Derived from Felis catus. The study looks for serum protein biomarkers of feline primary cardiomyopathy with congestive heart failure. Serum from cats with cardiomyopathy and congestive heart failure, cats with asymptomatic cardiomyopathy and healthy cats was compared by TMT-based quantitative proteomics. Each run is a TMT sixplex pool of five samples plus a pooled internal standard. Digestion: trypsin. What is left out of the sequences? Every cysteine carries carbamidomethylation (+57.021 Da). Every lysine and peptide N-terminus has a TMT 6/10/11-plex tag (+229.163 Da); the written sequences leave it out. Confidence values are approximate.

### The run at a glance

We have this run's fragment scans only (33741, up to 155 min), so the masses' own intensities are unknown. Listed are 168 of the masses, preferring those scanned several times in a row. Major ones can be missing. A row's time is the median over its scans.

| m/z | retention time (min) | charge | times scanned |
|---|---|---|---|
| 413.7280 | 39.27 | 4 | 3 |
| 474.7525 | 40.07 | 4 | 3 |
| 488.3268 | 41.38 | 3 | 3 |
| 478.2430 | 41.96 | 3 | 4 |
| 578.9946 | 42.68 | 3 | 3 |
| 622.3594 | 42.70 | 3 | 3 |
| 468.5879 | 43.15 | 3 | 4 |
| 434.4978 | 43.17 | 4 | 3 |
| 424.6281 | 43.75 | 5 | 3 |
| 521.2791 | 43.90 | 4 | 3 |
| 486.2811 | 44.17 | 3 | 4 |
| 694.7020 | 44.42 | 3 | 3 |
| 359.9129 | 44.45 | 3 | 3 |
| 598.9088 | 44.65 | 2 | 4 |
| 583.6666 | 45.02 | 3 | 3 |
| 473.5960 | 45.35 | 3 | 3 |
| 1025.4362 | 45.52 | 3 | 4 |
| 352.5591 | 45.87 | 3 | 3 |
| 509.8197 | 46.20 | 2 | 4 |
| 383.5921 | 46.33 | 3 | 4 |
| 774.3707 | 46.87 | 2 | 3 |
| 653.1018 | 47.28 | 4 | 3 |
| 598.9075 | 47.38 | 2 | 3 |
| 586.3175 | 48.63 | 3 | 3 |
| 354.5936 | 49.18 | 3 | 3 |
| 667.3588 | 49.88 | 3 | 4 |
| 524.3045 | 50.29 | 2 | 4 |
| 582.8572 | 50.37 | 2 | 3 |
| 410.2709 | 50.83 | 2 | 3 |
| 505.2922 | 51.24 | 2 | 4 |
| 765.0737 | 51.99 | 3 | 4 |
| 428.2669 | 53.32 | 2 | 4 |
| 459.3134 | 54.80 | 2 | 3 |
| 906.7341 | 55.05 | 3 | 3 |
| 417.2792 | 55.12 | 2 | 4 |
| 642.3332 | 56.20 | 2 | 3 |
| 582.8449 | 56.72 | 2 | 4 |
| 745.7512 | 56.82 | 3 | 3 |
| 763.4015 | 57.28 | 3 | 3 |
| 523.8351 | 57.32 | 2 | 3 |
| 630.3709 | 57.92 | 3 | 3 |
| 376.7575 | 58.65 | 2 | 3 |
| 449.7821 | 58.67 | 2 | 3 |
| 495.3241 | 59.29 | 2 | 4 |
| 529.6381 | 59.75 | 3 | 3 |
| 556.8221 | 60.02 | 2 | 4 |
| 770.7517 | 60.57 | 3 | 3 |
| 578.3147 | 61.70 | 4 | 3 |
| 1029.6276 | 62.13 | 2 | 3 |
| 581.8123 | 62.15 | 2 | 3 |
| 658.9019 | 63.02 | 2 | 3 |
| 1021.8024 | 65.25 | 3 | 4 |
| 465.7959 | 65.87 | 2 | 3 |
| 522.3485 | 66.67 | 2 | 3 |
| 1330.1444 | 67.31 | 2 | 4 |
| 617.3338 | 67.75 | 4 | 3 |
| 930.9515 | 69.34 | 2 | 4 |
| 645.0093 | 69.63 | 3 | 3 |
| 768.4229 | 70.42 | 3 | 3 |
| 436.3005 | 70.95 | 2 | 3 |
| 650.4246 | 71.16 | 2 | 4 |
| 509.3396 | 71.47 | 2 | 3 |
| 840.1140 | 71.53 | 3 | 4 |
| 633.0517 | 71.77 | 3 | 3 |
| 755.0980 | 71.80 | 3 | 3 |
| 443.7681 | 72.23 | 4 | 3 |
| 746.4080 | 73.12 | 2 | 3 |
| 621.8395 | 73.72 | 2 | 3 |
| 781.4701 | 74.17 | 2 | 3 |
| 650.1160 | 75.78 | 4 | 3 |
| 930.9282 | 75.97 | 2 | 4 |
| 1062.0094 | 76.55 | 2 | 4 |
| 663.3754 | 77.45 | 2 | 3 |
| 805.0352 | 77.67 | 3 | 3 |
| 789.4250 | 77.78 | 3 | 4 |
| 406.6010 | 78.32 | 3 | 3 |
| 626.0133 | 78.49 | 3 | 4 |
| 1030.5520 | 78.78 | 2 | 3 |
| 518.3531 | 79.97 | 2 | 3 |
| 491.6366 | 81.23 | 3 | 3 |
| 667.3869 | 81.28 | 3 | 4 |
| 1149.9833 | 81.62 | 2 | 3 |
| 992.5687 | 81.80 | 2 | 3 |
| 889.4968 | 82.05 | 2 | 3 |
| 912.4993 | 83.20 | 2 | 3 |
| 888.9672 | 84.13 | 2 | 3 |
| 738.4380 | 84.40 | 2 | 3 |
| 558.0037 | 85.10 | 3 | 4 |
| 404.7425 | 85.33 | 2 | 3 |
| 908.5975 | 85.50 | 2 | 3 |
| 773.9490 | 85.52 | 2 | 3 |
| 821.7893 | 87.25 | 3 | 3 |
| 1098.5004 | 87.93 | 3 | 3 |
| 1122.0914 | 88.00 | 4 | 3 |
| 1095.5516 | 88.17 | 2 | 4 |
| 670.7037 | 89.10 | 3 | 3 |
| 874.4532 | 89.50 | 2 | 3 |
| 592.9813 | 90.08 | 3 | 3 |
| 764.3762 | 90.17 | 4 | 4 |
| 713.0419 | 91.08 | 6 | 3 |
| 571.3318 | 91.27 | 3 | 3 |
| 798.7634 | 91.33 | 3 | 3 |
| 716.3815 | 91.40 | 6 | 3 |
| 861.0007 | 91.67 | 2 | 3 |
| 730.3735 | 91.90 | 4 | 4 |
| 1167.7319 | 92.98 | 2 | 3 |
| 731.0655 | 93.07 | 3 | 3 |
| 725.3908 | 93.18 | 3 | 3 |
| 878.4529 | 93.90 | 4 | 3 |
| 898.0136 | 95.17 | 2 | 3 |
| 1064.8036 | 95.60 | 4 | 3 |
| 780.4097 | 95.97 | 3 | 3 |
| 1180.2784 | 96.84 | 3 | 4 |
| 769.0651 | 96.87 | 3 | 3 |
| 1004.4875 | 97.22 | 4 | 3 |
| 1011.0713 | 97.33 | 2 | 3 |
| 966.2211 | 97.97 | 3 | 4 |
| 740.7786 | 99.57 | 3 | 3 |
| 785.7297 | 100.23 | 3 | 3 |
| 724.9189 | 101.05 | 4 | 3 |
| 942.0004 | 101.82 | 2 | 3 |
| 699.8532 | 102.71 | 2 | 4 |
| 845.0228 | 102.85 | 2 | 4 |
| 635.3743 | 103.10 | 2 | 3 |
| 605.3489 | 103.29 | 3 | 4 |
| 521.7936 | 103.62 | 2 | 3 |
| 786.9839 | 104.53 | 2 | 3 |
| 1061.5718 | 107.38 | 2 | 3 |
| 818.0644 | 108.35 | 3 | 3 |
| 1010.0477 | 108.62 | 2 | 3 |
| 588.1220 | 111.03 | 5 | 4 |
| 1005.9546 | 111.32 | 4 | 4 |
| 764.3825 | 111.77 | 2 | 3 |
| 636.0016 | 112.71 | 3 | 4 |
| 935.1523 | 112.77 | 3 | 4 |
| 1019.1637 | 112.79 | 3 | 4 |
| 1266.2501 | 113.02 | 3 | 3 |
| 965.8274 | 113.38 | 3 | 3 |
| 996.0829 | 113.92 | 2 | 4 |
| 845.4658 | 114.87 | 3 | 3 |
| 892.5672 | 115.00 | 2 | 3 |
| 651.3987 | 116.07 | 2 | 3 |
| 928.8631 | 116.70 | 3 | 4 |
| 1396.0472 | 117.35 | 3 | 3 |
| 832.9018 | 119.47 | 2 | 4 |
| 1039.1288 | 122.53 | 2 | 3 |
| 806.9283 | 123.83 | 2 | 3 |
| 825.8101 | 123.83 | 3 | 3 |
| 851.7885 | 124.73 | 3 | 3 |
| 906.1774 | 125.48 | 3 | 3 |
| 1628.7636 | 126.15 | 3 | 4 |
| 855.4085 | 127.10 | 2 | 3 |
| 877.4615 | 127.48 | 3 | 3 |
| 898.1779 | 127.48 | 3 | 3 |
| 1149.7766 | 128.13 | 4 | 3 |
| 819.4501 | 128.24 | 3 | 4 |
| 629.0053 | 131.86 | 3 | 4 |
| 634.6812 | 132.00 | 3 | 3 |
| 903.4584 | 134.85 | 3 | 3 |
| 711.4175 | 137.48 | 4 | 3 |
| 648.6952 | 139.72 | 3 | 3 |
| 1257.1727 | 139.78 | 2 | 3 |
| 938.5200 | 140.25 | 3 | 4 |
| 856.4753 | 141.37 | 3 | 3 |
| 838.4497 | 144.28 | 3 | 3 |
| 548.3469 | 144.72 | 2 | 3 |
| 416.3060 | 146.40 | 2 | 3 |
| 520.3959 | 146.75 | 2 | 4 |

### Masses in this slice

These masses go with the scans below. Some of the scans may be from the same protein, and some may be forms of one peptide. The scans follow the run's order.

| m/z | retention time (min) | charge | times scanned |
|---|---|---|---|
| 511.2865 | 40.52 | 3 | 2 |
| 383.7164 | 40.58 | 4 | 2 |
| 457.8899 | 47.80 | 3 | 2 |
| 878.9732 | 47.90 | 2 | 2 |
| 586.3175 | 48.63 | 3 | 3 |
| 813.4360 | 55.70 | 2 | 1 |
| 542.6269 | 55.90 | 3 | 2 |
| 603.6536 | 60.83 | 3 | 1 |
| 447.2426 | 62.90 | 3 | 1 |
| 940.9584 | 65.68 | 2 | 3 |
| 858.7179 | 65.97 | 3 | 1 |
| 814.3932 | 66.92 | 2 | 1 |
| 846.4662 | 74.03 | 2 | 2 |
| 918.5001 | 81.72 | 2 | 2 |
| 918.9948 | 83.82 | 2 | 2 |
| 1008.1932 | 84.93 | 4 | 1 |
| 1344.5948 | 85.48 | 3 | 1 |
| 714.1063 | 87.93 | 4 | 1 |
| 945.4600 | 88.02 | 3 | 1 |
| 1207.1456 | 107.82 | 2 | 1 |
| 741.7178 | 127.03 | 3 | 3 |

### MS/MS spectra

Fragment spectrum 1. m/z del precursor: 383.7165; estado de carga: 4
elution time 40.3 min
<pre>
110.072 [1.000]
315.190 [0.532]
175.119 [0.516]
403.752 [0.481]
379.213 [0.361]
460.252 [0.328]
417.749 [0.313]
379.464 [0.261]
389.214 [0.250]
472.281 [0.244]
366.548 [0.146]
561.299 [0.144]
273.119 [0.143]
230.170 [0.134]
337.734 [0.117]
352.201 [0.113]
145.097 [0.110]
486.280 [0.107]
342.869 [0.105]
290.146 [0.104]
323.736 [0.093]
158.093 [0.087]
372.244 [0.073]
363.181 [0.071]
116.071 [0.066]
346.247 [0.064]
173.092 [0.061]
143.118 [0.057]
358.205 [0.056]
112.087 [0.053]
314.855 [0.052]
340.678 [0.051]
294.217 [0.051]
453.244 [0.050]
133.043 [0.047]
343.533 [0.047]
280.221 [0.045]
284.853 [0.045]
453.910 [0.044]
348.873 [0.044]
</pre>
Assigned peaks: 175.119 is y1+ +R; 290.146 is y2+ +D; 389.214 is y3+ +V; 460.252 is y4+ +A; 561.299 is y5+ +T; 294.217 is b1++ +K; 337.734 is b2++ +S; 417.749 is b3++ +C; 486.280 is b4++ +H; 358.205 is b5+++ +T; 453.244 is b8+++ +AVD; 158.093 is y1-NH3+; 273.119 is y2-NH3+; 340.678 is y6-H2O++; 379.213 is precursor-H2O++++; 145.097 is internal TA-CO; 173.092 is internal TA; 110.072 is imm(H); 112.087 is imm(R-NH3); 133.043 is imm(C(cam)); 230.170 is tag ion; 379.464 is precursor-H2O++++ M+1
ID: KSCHTAVDR
Match probability: 0.99
Other contenders: -

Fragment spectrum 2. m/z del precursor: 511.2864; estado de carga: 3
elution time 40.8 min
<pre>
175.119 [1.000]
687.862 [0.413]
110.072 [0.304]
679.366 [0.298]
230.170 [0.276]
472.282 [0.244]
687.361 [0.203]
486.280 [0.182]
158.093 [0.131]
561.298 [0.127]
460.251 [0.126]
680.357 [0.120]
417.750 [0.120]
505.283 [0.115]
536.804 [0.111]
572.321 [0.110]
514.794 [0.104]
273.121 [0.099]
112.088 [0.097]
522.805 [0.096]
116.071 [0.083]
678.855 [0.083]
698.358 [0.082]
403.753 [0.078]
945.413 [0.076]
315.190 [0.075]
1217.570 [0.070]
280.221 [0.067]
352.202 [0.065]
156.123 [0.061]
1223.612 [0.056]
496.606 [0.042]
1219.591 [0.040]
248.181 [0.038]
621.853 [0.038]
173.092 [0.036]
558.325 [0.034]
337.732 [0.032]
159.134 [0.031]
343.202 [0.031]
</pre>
Same neutral mass as scan 1, at another charge and at about the same time. The peaks in common include that scan's b2++, b3++, b4++, y1+, y4+ and y5+.
Assigned peaks: 175.119 is y1+ +R; 460.251 is y4+ +AVD; 561.298 is y5+ +T; 698.358 is y6+ +H; 945.413 is y8+ +SC; 337.732 is b2++ +KS; 417.750 is b3++ +C; 486.280 is b4++ +H; 536.804 is b5++ +T; 572.321 is b6++ +A; 621.853 is b7++ +V; 679.366 is b8++ +D; 158.093 is y1-NH3+; 273.121 is y2-NH3+; 680.357 is y6-H2O+; 505.283 is precursor-H2O+++; 173.092 is internal TA; 110.072 is imm(H); 112.088 is imm(R-NH3); 230.170 is tag ion
ID: KSCHTAVDR
Match probability: 0.99
Other contenders: -

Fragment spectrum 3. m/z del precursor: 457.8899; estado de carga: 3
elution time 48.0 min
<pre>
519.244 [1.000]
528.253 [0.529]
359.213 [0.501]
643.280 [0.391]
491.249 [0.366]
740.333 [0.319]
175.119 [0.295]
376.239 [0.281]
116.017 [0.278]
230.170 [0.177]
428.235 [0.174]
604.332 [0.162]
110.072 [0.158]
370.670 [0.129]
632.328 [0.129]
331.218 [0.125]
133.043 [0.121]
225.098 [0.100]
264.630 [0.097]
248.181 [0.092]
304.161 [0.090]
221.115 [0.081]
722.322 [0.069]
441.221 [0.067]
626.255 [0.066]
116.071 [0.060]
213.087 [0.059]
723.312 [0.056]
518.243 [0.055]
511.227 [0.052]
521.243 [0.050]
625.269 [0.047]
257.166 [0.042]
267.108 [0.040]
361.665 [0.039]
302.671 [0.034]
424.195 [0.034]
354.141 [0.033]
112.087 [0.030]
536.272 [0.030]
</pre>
Assigned peaks: 175.119 is y1+ +R; 304.161 is y2+ +E; 441.221 is y3+ +H; 221.115 is y3++; 528.253 is y4+ +S; 264.630 is y4++; 643.280 is y5+ +N[+0.9840]; 740.333 is y6+ +P; 370.670 is y6++; 359.213 is b1+ +E; 519.244 is b2+ +C; 632.328 is b3+ +I; 424.195 is y3-NH3+; 511.227 is y4-NH3+; 625.269 is y5-H2O+; 626.255 is y5-NH3+; 722.322 is y6-H2O+; 723.312 is y6-NH3+; 361.665 is y6-H2O++; 331.218 is a1+; 491.249 is a2+; 604.332 is a3+; 213.087 is internal PN[+0.9840]; 225.098 is internal SH; 267.108 is internal HE; 354.141 is internal SHE; 110.072 is imm(H); 112.087 is imm(R-NH3); 133.043 is imm(C(cam)); 230.170 is tag ion
ID: ECIPN[+0.9840]SHER
Match probability: 0.99
Other contenders: -

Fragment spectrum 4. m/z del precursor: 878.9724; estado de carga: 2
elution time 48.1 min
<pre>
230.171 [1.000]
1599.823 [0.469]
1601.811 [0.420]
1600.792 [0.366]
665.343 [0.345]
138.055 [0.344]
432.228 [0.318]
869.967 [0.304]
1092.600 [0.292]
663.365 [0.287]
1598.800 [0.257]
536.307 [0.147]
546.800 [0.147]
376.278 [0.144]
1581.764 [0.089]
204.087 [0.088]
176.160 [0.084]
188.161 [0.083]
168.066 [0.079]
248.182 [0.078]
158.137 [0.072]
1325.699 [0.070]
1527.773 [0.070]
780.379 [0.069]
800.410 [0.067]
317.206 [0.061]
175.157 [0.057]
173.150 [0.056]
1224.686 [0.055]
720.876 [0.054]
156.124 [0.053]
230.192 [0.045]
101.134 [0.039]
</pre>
Assigned peaks: 376.278 is y1+ +K; 536.307 is y2+ +C; 665.343 is y3+ +E; 780.379 is y4+ +D; 1224.686 is y6+ +SK; 1325.699 is y7+ +T; 663.365 is y7++; 720.876 is y8++ +D; 317.206 is b1+ +S; 432.228 is b2+ +D; 1092.600 is b6+; 546.800 is b6++; 869.967 is precursor-H2O++; 230.171 is tag ion
ID: SDTSKDECK
Match probability: 0.99
Other contenders: -

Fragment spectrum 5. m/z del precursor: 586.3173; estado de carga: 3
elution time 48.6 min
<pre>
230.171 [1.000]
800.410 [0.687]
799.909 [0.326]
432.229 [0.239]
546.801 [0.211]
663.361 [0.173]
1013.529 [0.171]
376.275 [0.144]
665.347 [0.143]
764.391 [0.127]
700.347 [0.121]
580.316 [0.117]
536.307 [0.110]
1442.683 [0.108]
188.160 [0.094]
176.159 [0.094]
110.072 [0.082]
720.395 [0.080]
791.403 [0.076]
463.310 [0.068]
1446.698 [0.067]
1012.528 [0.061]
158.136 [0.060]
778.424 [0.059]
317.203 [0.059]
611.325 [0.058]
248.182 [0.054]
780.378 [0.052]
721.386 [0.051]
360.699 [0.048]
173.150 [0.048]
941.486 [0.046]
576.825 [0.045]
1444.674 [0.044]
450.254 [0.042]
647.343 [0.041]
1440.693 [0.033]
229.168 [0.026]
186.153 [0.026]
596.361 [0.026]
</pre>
Same neutral mass as scan 4, in a different charge state and at about the same time. Shared peaks include that scan's b1+, b2+, b6++, y1+, y2+, y3+, y4+ and y7++.
Assigned peaks: 376.275 is y1+ +K; 536.307 is y2+ +C; 665.347 is y3+ +E; 780.378 is y4+ +D; 663.361 is y7++ +TSK; 317.203 is b1+ +S; 432.229 is b2+ +D; 546.801 is b6++; 611.325 is b7++ +E; 647.343 is y3-H2O+; 580.316 is precursor-H2O+++; 230.171 is tag ion
ID: SDTSKDECK
Match probability: 0.99
Other contenders: -

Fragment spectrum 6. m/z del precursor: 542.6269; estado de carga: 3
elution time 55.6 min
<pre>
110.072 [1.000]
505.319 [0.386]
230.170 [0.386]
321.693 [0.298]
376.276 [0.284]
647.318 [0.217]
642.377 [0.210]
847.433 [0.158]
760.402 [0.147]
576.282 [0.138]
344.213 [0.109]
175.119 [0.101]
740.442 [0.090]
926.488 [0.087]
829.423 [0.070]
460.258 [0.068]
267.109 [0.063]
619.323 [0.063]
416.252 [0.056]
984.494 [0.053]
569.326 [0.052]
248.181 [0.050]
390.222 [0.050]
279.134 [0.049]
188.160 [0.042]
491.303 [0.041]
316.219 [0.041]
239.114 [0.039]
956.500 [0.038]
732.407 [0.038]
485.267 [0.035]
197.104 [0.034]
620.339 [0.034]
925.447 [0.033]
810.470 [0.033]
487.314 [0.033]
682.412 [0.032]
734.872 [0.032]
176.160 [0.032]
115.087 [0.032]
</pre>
Assigned peaks: 376.276 is y1+ +K; 505.319 is y2+ +E; 642.377 is y3+ +H; 321.693 is y3++; 390.222 is y4++ +H; 416.252 is b1+ +W; 576.282 is b2+ +C; 647.318 is b3+ +A; 760.402 is b4+ +I; 847.433 is b5+ +S; 984.494 is b6+ +H; 829.423 is b5-H2O+; 619.323 is a3+; 732.407 is a4+; 956.500 is a6+; 239.114 is internal HE-CO; 267.109 is internal HE; 110.072 is imm(H); 230.170 is tag ion
ID: WCAISHHEK
Match probability: 0.99
Other contenders: -
Probable second peptide in the scan: NPQLQVR (2+, m/z 542.33): 175.119 is y1+; 569.326 is b3+; 682.412 is b4+; 740.442 is y6+; 810.470 is b5+

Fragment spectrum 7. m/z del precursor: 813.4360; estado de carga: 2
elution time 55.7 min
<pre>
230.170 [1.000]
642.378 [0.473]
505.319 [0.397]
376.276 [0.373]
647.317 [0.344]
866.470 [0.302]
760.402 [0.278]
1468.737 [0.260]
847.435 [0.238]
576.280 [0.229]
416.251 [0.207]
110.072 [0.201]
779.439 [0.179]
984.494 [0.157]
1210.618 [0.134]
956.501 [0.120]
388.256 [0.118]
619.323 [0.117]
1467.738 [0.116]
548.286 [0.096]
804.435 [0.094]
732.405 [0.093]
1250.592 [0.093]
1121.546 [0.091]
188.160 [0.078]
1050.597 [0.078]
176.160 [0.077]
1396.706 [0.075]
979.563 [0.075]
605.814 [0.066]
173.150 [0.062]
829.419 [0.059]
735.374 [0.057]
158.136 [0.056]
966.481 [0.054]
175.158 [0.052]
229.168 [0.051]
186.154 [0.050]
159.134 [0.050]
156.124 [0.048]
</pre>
Same neutral mass as scan 6, in a different charge state and at about the same time. The peaks in common include scan 6's b2+, b3+, b4+, b5+, b6+, y1+, y2+ and y3+.
Assigned peaks: 376.276 is y1+ +K; 505.319 is y2+ +E; 642.378 is y3+ +H; 779.439 is y4+ +H; 866.470 is y5+ +S; 1050.597 is y7+ +AI; 1210.618 is y8+ +C; 605.814 is y8++; 416.251 is b1+ +W; 576.280 is b2+ +C; 647.317 is b3+ +A; 760.402 is b4+ +I; 847.435 is b5+ +S; 984.494 is b6+ +H; 1121.546 is b7+ +H; 1250.592 is b8+ +E; 829.419 is b5-H2O+; 966.481 is b6-H2O+; 388.256 is a1+; 548.286 is a2+; 619.323 is a3+; 732.405 is a4+; 956.501 is a6+; 804.435 is precursor-H2O++; 110.072 is imm(H); 230.170 is tag ion
ID: WCAISHHEK
Match probability: 0.99
Other contenders: -

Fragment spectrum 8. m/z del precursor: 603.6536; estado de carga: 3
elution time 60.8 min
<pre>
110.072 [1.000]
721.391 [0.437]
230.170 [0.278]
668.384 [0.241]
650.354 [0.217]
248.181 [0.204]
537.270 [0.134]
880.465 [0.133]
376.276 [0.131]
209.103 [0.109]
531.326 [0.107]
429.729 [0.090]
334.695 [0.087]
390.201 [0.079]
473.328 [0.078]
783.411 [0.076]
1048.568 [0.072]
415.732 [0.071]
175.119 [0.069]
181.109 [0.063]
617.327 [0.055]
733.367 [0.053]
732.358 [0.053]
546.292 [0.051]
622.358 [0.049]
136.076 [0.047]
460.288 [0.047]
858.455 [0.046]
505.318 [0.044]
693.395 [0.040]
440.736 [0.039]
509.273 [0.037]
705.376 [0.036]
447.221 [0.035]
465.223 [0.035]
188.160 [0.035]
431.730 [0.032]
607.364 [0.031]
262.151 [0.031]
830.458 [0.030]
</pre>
Assigned peaks: 175.119 is y1+ +R; 262.151 is y2+ +S; 460.288 is y4+ +VV; 531.326 is y5+ +A; 668.384 is y6+ +H; 334.695 is y6++; 783.411 is y7+ +N[+0.9840]; 880.465 is y8+ +P; 440.736 is y8++; 390.201 is b1+ +C; 537.270 is b2+ +F; 650.354 is b3+ +L; 721.391 is b4+ +A; 858.455 is b5+ +H; 429.729 is b5++; 431.730 is y8-H2O++; 509.273 is a2+; 622.358 is a3+; 693.395 is a4+; 830.458 is a5+; 181.109 is internal AH-CO; 209.103 is internal AH; 110.072 is imm(H); 230.170 is tag ion
ID: CFLAHAPN[+0.9840]HAVVSR
Match probability: 0.99
Other contenders: -

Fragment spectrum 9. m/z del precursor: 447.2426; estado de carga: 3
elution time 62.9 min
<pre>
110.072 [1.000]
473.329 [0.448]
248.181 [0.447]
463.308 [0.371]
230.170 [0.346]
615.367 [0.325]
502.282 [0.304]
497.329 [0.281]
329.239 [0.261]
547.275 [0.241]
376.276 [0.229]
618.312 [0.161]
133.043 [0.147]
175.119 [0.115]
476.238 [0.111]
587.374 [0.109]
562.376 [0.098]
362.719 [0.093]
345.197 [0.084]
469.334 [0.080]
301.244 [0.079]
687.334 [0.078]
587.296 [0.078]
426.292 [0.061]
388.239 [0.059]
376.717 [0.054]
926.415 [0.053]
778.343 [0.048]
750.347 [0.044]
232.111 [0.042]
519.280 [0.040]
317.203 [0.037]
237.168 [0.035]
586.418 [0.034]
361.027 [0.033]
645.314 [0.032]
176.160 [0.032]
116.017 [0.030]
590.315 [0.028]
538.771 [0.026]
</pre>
Assigned peaks: 376.276 is y1+ +K; 463.308 is y2+ +S; 562.376 is y3+ +V; 345.197 is b1+ +D; 476.238 is b2+ +M; 547.275 is b3+ +A; 618.312 is b4+ +A; 778.343 is b5+ +C; 317.203 is a1+; 519.280 is a3+; 590.315 is a4+; 750.347 is a5+; 133.043 is imm(C(cam)); 230.170 is tag ion
ID: DMAACVSK
Match probability: 0.99
Other contenders: -

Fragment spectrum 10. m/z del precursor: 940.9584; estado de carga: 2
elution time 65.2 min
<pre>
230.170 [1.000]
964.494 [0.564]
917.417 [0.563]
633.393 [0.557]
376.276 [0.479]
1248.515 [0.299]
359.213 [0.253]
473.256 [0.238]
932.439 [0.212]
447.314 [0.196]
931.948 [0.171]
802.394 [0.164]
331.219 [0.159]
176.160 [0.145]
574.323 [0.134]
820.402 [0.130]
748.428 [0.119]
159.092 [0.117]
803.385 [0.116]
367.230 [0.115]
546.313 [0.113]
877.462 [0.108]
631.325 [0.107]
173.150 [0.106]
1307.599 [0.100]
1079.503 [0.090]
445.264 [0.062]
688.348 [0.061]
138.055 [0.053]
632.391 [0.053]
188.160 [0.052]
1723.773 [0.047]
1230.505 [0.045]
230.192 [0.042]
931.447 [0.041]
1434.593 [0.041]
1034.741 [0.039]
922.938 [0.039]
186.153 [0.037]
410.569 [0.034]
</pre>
Assigned peaks: 376.276 is y1+ +K; 447.314 is y2+ +A; 633.393 is y3+ +W; 877.462 is y5+ +ED; 964.494 is y6+ +S; 1307.599 is y10+; 359.213 is b1+ +E; 473.256 is b2+ +N; 631.325 is b4+ +TG; 688.348 is b5+ +G; 802.394 is b6+ +N; 917.417 is b7+ +N[+0.9840]; 1248.515 is b10+ +SED; 1434.593 is b11+ +W; 1230.505 is b10-H2O+; 331.219 is a1+; 445.264 is a2+; 546.313 is a3+; 931.948 is precursor-H2O++; 932.439 is precursor-NH3++; 159.092 is imm(W); 230.170 is tag ion
ID: ENTGGNN[+0.9840]SEDWAK
Match probability: 0.99
Other contenders: -

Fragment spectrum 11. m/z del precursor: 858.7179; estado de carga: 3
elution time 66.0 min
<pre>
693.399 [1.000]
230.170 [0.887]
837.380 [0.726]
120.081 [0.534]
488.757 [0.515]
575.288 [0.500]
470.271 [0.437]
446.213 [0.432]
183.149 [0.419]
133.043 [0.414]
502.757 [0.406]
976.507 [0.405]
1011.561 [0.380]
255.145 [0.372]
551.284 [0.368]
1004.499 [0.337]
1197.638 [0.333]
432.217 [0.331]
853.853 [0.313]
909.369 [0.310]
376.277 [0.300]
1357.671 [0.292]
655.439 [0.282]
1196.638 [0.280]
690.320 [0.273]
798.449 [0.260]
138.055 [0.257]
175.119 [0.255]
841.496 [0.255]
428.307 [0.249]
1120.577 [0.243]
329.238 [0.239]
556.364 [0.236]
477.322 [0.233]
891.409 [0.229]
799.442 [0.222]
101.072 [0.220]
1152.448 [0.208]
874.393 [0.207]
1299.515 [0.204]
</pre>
Assigned peaks: 376.277 is y1+ +K; 477.322 is y2+ +T; 693.399 is y4+ +SE; 575.288 is b3+ +TEN[+0.9840]; 690.320 is b4+ +D; 1152.448 is b8+; 1299.515 is b9+ +F; 837.380 is precursor-CH4SO+++; 101.072 is imm(Q); 120.081 is imm(F); 133.043 is imm(C(cam)); 230.170 is tag ion
ID: TEN[+0.9840]DCSSQFCM[+15.9949]FQSETK
Match probability: 0.50
Other contenders: -

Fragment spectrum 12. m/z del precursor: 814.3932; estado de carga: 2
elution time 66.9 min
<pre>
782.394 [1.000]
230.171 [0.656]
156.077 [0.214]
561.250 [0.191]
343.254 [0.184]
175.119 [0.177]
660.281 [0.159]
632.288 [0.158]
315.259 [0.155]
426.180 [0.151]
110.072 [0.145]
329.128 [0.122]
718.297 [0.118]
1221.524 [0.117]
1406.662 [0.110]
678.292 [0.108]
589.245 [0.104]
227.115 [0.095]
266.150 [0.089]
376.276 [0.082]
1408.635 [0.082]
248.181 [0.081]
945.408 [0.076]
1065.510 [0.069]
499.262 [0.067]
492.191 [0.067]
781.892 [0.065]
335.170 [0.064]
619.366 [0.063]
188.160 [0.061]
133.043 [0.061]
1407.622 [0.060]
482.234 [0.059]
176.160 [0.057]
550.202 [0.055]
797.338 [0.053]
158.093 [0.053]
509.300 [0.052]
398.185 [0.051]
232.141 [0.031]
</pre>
Assigned peaks: 175.119 is y1+ +R; 343.254 is b1+ +I; 619.366 is b3+ +FE; 1065.510 is b7+; 158.093 is y1-NH3+; 499.262 is y5-CH4SO+; 1221.524 is y11-CH4SO+; 315.259 is a1+; 782.394 is precursor-CH4SO++; 133.043 is imm(C(cam)); 230.171 is tag ion
ID: IFEQSCAPGSM[+15.9949]R
Match probability: 0.75
Other contenders: IFEQSCAP[+15.9949]GSMR - 0.15
The doubt is over which residue is modified.

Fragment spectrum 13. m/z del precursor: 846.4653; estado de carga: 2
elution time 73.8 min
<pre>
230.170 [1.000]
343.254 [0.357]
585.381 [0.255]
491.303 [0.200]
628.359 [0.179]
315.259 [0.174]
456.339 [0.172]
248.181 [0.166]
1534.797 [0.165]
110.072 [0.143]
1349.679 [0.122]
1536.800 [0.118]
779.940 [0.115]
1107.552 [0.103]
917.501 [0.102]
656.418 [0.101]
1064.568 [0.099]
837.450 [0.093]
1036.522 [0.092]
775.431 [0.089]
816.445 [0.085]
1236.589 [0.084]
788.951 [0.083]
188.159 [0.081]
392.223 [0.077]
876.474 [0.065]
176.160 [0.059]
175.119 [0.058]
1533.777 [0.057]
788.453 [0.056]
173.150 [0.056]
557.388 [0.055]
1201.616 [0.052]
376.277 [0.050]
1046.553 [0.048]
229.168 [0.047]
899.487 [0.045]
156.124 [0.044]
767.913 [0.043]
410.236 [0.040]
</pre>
Assigned peaks: 491.303 is y2+ +KD; 628.359 is y3+ +H; 775.431 is y4+ +F; 876.474 is y5+ +T; 1036.522 is y6+ +C; 1107.552 is y7+ +A; 1236.589 is y8+ +E; 1349.679 is y9+ +L; 343.254 is b1+ +L; 456.339 is b2+ +L; 585.381 is b3+ +E; 656.418 is b4+ +A; 816.445 is b5+ +C; 917.501 is b6+ +T; 1064.568 is b7+ +F; 1201.616 is b8+ +H; 779.940 is b9++ +K; 899.487 is b6-H2O+; 1046.553 is b7-H2O+; 315.259 is a1+; 557.388 is a3+; 788.453 is a5+; 837.450 is precursor-H2O++; 110.072 is imm(H); 230.170 is tag ion
ID: LLEACTFHKD
Match probability: 0.99
Other contenders: -

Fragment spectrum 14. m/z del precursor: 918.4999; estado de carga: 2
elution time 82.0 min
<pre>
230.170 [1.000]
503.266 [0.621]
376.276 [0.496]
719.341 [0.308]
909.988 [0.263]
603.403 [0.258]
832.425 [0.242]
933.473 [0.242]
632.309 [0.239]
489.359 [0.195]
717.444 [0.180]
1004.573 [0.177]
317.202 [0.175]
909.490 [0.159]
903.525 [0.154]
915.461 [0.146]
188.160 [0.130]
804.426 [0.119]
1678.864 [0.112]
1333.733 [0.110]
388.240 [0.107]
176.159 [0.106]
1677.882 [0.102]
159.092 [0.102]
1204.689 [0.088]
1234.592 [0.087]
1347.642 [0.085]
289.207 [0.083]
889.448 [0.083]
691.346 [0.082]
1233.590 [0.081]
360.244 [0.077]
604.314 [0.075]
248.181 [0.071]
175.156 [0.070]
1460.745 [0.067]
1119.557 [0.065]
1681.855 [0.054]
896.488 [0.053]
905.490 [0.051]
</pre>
Assigned peaks: 376.276 is y1+ +K; 489.359 is y2+ +L; 603.403 is y3+ +N; 717.444 is y4+ +N; 903.525 is y5+ +W; 1004.573 is y6+ +T; 1204.689 is y8+ +SL; 1333.733 is y9+ +E; 317.202 is b1+ +S; 388.240 is b2+ +A; 503.266 is b3+ +D; 632.309 is b4+ +E; 719.341 is b5+ +S; 832.425 is b6+ +L; 933.473 is b7+ +T; 1119.557 is b8+ +W; 1233.590 is b9+ +N; 1347.642 is b10+ +N; 915.461 is b7-H2O+; 289.207 is a1+; 360.244 is a2+; 604.314 is a4+; 691.346 is a5+; 804.426 is a6+; 909.490 is precursor-H2O++; 909.988 is precursor-NH3++; 159.092 is imm(W); 230.170 is tag ion; 1234.592 is b9+ M+1
ID: SADESLTWNNLK
Match probability: 0.99
Other contenders: -

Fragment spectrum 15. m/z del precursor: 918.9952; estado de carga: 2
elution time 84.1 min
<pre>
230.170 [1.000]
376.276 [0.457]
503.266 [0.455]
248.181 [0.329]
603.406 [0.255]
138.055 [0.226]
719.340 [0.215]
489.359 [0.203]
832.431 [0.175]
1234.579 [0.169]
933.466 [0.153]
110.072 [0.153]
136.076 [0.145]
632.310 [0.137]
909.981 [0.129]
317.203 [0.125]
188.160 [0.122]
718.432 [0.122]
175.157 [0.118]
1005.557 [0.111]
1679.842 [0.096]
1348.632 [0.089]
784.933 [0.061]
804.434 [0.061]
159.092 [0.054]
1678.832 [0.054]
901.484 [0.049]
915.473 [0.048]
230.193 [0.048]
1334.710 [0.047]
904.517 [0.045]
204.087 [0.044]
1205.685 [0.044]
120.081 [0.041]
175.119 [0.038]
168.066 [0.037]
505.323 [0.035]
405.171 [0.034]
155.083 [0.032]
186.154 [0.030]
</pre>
Relative to scan 14, the neutral mass is about 0.99 Da heavier. The peaks in common include that scan's b3+, b4+, b5+, b6+, b7+, y1+, y2+ and y3+. Shifted by that mass: scan 14's b9+ to 1234.579, b10+ to 1348.632, y4+ to 718.432, y5+ to 904.517, y6+ to 1005.557.
Assigned peaks: 376.276 is y1+ +K; 489.359 is y2+ +L; 603.406 is y3+ +N; 718.432 is y4+ +N[+0.9840]; 904.517 is y5+ +W; 1005.557 is y6+ +T; 1205.685 is y8+ +SL; 1334.710 is y9+ +E; 317.203 is b1+ +S; 503.266 is b3+ +AD; 632.310 is b4+ +E; 719.340 is b5+ +S; 832.431 is b6+ +L; 933.466 is b7+ +T; 1234.579 is b9+ +WN[+0.9840]; 1348.632 is b10+ +N; 915.473 is b7-H2O+; 804.434 is a6+; 909.981 is precursor-H2O++; 159.092 is imm(W); 230.170 is tag ion
ID: SADESLTWN[+0.9840]NLK
Match probability: 0.99
Other contenders: -

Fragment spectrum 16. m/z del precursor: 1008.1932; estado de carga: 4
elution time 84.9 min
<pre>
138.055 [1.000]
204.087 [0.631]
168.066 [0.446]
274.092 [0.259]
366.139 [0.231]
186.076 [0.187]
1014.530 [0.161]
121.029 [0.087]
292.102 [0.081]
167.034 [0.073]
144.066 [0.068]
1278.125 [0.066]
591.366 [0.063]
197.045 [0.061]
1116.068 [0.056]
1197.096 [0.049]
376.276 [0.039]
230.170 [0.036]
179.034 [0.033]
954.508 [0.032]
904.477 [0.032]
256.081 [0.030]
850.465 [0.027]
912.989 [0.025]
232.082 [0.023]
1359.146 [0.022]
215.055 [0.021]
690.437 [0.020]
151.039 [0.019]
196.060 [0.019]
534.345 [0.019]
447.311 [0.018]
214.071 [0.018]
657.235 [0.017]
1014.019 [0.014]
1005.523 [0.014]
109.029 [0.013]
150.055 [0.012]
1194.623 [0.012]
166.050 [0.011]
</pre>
Assigned peaks: 376.276 is y1+ +K; 447.311 is y2+ +A; 534.345 is y3+ +S; 591.366 is y4+ +G; 690.437 is y5+ +V; 850.465 is y6+ +C; 1194.623 is y9+ +CAL; 138.055 is HexNAc fragment; 144.066 is HexNAc fragment; 168.066 is HexNAc-2H2O; 186.076 is HexNAc-H2O; 204.087 is HexNAc; 274.092 is NeuAc-H2O; 292.102 is NeuAc; 366.139 is HexHexNAc; 657.235 is HexHexNAcNeuAc; 912.989 is Y0++; 1014.530 is Y1++; 1116.068 is Y2++; 1197.096 is Y3++; 1278.125 is Y4++; 1359.146 is Y5++; 230.170 is tag ion
ID: N[+2204.7724]SSLCALCVGSAK
Match probability: 0.90
Other contenders: -

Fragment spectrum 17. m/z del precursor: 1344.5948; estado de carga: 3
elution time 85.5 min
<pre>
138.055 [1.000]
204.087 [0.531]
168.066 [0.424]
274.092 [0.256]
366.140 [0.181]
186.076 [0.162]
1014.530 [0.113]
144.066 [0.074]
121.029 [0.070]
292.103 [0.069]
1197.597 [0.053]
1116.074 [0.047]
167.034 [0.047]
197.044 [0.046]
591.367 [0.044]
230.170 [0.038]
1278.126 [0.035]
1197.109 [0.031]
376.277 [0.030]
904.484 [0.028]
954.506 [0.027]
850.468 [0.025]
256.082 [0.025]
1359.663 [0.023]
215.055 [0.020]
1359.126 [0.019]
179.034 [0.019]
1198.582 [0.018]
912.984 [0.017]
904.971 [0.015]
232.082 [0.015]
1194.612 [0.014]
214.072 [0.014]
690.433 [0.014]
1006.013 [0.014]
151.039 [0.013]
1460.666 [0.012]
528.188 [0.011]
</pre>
Assigned peaks: 376.277 is y1+ +K; 591.367 is y4+ +GSA; 690.433 is y5+ +V; 850.468 is y6+ +C; 1194.612 is y9+ +CAL; 138.055 is HexNAc fragment; 144.066 is HexNAc fragment; 168.066 is HexNAc-2H2O; 186.076 is HexNAc-H2O; 204.087 is HexNAc; 274.092 is NeuAc-H2O; 292.103 is NeuAc; 366.140 is HexHexNAc; 528.188 is Hex2HexNAc; 912.984 is Y0++; 1014.530 is Y1++; 1116.074 is Y2++; 1197.109 is Y3++; 1278.126 is Y4++; 1359.126 is Y5++; 230.170 is tag ion
ID: N[+2204.7724]SSLCALCVGSAK at M+2
Match probability: 0.90
Other contenders: -

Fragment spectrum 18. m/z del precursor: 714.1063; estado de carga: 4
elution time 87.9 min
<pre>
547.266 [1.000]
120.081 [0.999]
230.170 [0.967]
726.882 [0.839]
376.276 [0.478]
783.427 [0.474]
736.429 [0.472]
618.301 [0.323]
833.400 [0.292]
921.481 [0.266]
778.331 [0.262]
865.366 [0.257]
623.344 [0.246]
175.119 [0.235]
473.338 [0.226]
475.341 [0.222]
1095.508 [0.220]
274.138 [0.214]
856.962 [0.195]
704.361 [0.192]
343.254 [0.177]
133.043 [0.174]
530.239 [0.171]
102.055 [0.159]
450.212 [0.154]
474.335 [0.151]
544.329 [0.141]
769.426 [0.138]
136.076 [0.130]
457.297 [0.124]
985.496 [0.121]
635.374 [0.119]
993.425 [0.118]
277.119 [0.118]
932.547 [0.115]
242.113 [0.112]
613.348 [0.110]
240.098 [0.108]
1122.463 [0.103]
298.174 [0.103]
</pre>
Assigned peaks: 175.119 is y1+ +R; 450.212 is y4+ +GSM; 343.254 is b1+ +I; 457.297 is b2+ +N; 544.329 is b3+ +S; 704.361 is b4+ +C; 833.400 is b5+ +E; 1095.508 is b7+ +FD; 726.882 is b8++ +K; 783.427 is b9++ +I; 856.962 is b10++ +F; 921.481 is b11++ +E; 242.113 is internal AP[+15.9949]G; 277.119 is internal EF; 102.055 is imm(E); 120.081 is imm(F); 133.043 is imm(C(cam)); 230.170 is tag ion
ID: INSCEFDKIFEQSCAP[+15.9949]GSMR at M+3
Match probability: 0.80
Other contenders: INSCEFDKIFEQSCAPGSM[+15.9949]R at M+3 - 0.10
The doubt is over which residue is modified.

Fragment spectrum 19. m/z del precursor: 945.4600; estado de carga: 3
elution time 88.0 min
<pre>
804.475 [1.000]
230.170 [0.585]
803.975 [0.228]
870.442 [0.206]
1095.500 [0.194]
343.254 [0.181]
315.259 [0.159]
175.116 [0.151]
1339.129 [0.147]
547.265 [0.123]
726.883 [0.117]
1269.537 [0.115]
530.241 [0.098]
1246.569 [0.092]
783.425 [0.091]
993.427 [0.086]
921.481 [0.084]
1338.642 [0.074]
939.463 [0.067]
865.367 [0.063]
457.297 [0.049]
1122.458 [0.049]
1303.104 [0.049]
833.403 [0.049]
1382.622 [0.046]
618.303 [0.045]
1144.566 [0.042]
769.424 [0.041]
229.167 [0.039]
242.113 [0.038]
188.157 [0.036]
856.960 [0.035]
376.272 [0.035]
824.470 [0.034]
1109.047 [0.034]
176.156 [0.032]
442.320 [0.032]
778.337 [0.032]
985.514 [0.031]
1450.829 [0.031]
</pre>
Assigned peaks: 175.116 is y1+ +R; 547.265 is y5+; 618.303 is y6+ +A; 778.337 is y7+ +C; 865.367 is y8+ +S; 993.427 is y9+ +Q; 1122.458 is y10+ +E; 1269.537 is y11+ +F; 1382.622 is y12+ +I; 870.442 is y13++ +K; 1246.569 is y19++; 343.254 is b1+ +I; 457.297 is b2+ +N; 833.403 is b5+ +SCE; 1095.500 is b7+ +FD; 726.883 is b8++ +K; 783.425 is b9++ +I; 856.960 is b10++ +F; 921.481 is b11++ +E; 985.514 is b12++ +Q; 1109.047 is b14++ +SC; 1144.566 is b15++ +A; 530.241 is y5-NH3+; 315.259 is a1+; 939.463 is precursor-H2O+++; 242.113 is internal PGS; 230.170 is tag ion
ID: INSCEFDKIFEQSCAPGSMR
Match probability: 0.99
Other contenders: -

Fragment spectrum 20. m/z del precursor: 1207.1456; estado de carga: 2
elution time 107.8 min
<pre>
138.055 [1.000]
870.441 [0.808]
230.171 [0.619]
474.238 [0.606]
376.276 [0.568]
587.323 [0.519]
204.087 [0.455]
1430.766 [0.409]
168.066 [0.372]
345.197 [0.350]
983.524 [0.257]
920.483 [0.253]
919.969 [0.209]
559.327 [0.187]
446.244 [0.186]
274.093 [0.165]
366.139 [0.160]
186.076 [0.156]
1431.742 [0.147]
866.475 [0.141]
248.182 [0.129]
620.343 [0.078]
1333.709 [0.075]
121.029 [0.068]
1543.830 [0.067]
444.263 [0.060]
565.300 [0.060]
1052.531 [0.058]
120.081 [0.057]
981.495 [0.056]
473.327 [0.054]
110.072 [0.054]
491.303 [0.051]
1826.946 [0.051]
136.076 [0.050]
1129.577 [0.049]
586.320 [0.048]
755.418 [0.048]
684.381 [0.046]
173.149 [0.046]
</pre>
Assigned peaks: 376.276 is y1+ +K; 491.303 is y2+ +D; 620.343 is y3+ +E; 866.475 is y5+ +FV; 981.495 is y6+ +D; 1052.531 is y7+ +A; 1333.709 is y10+ +PLA; 1430.766 is y11+ +P; 1543.830 is y12+ +L; 1826.946 is y15+ +PAD; 345.197 is b1+ +D; 474.238 is b2+ +E; 587.323 is b3+ +L; 684.381 is b4+ +P; 755.418 is b5+ +A; 870.441 is b6+ +D; 983.524 is b7+ +L; 446.244 is a2+; 559.327 is a3+; 565.300 is internal PPLAAD; 120.081 is imm(F); 230.171 is tag ion
ID: DELPADLPPLAADFVEDK
Match probability: 0.75
Other contenders: -

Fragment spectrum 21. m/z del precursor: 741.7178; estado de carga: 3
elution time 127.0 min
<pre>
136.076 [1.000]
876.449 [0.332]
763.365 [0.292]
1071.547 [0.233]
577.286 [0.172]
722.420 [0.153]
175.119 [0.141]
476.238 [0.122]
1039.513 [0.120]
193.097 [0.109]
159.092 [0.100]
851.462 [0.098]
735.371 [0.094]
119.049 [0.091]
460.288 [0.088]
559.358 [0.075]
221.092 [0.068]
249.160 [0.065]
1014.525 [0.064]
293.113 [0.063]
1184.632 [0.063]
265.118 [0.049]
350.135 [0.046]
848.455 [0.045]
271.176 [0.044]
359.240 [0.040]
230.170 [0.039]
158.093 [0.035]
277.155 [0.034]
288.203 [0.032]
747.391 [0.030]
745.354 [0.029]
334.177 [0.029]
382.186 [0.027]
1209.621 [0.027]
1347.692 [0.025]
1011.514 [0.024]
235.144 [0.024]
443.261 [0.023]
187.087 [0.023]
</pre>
Assigned peaks: 175.119 is y1+ +R; 288.203 is y2+ +L; 359.240 is y3+ +A; 460.288 is y4+ +T; 559.358 is y5+ +V; 722.420 is y6+ +Y; 851.462 is y7+ +E; 1014.525 is y8+ +Y; 1071.547 is y9+ +G; 1184.632 is y10+ +L; 1347.692 is y11+ +Y; 476.238 is b2+ +MD; 577.286 is b3+ +T; 763.365 is b4+ +W; 876.449 is b5+ +L; 1039.513 is b6+ +Y; 1209.621 is b8+ +LG; 158.093 is y1-NH3+; 271.176 is y2-NH3+; 443.261 is y4-NH3+; 745.354 is b4-H2O+; 735.371 is a4+; 848.455 is a5+; 1011.514 is a6+; 193.097 is internal GY-CO; 221.092 is internal GY; 249.160 is internal LY-CO; 265.118 is internal YE-CO; 277.155 is internal LY; 293.113 is internal YE; 334.177 is internal YLG; 350.135 is internal GYE; 136.076 is imm(Y); 159.092 is imm(W); 230.170 is tag ion
ID: MDTWLYLGYEYVTALR
Match probability: 0.99
Other contenders: -

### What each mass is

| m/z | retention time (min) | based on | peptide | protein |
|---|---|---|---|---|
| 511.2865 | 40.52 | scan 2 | KSCHTAVDR | Serotransferrin (A0ABI7XZV6) |
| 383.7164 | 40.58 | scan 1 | KSCHTAVDR | Serotransferrin (A0ABI7XZV6) |
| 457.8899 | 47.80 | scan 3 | ECIPN[+0.9840]SHER | Serotransferrin (A0ABI7XZV6) |
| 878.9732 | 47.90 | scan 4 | SDTSKDECK | Serotransferrin (A0ABI7XZV6) |
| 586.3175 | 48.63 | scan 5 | SDTSKDECK | Serotransferrin (A0ABI7XZV6) |
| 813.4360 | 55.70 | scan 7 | WCAISHHEK | Serotransferrin (A0ABI7XZV6) |
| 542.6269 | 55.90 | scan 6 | WCAISHHEK | Serotransferrin (A0ABI7XZV6) |
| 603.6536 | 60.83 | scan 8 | CFLAHAPN[+0.9840]HAVVSR | Serotransferrin (A0ABI7XZV6) |
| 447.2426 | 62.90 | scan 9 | DMAACVSK | Serotransferrin (A0ABI7XZV6) |
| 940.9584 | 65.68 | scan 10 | ENTGGNN[+0.9840]SEDWAK | Serotransferrin (A0ABI7XZV6) |
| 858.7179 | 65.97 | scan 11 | TEN[+0.9840]DCSSQFCM[+15.9949]FQSETK (only a guess) | Serotransferrin (A0ABI7XZV6), if the peptide is right |
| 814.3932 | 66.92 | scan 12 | IFEQSCAPGSM[+15.9949]R (site uncertain) | Serotransferrin (A0ABI7XZV6) |
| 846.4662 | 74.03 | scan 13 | LLEACTFHKD | Serotransferrin (A0ABI7XZV6) |
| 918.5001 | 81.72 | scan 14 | SADESLTWNNLK | Serotransferrin (A0ABI7XZV6) |
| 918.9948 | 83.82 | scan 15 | SADESLTWN[+0.9840]NLK | Serotransferrin (A0ABI7XZV6) |
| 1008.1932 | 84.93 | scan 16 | N[+2204.7724]SSLCALCVGSAK | Serotransferrin (A0ABI7XZV6) |
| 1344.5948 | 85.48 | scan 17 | N[+2204.7724]SSLCALCVGSAK at M+2 | Serotransferrin (A0ABI7XZV6) |
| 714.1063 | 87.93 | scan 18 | INSCEFDKIFEQSCAP[+15.9949]GSMR at M+3 (site uncertain) | Serotransferrin (A0ABI7XZV6) |
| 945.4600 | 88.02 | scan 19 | INSCEFDKIFEQSCAPGSMR | Serotransferrin (A0ABI7XZV6) |
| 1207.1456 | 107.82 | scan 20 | DELPADLPPLAADFVEDK (uncertain) | - |
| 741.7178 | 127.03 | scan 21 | MDTWLYLGYEYVTALR | Serotransferrin (A0ABI7XZV6) |

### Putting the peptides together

- Scans 1, 2, 3, 4, 5, 6, 7, 8, 9, 10, 12, 13, 14, 15, 16, 17, 18, 19 and 21: 13 peptides of Serotransferrin (TF, A0ABI7XZV6). These scans cover residues 333-348, 356-364, 368-376, 460-471, 474-482, 497-529, 534-542, 569-581, 606-619, 621-628 and 699-708 of its 708 residues. Scan 11 may belong here too.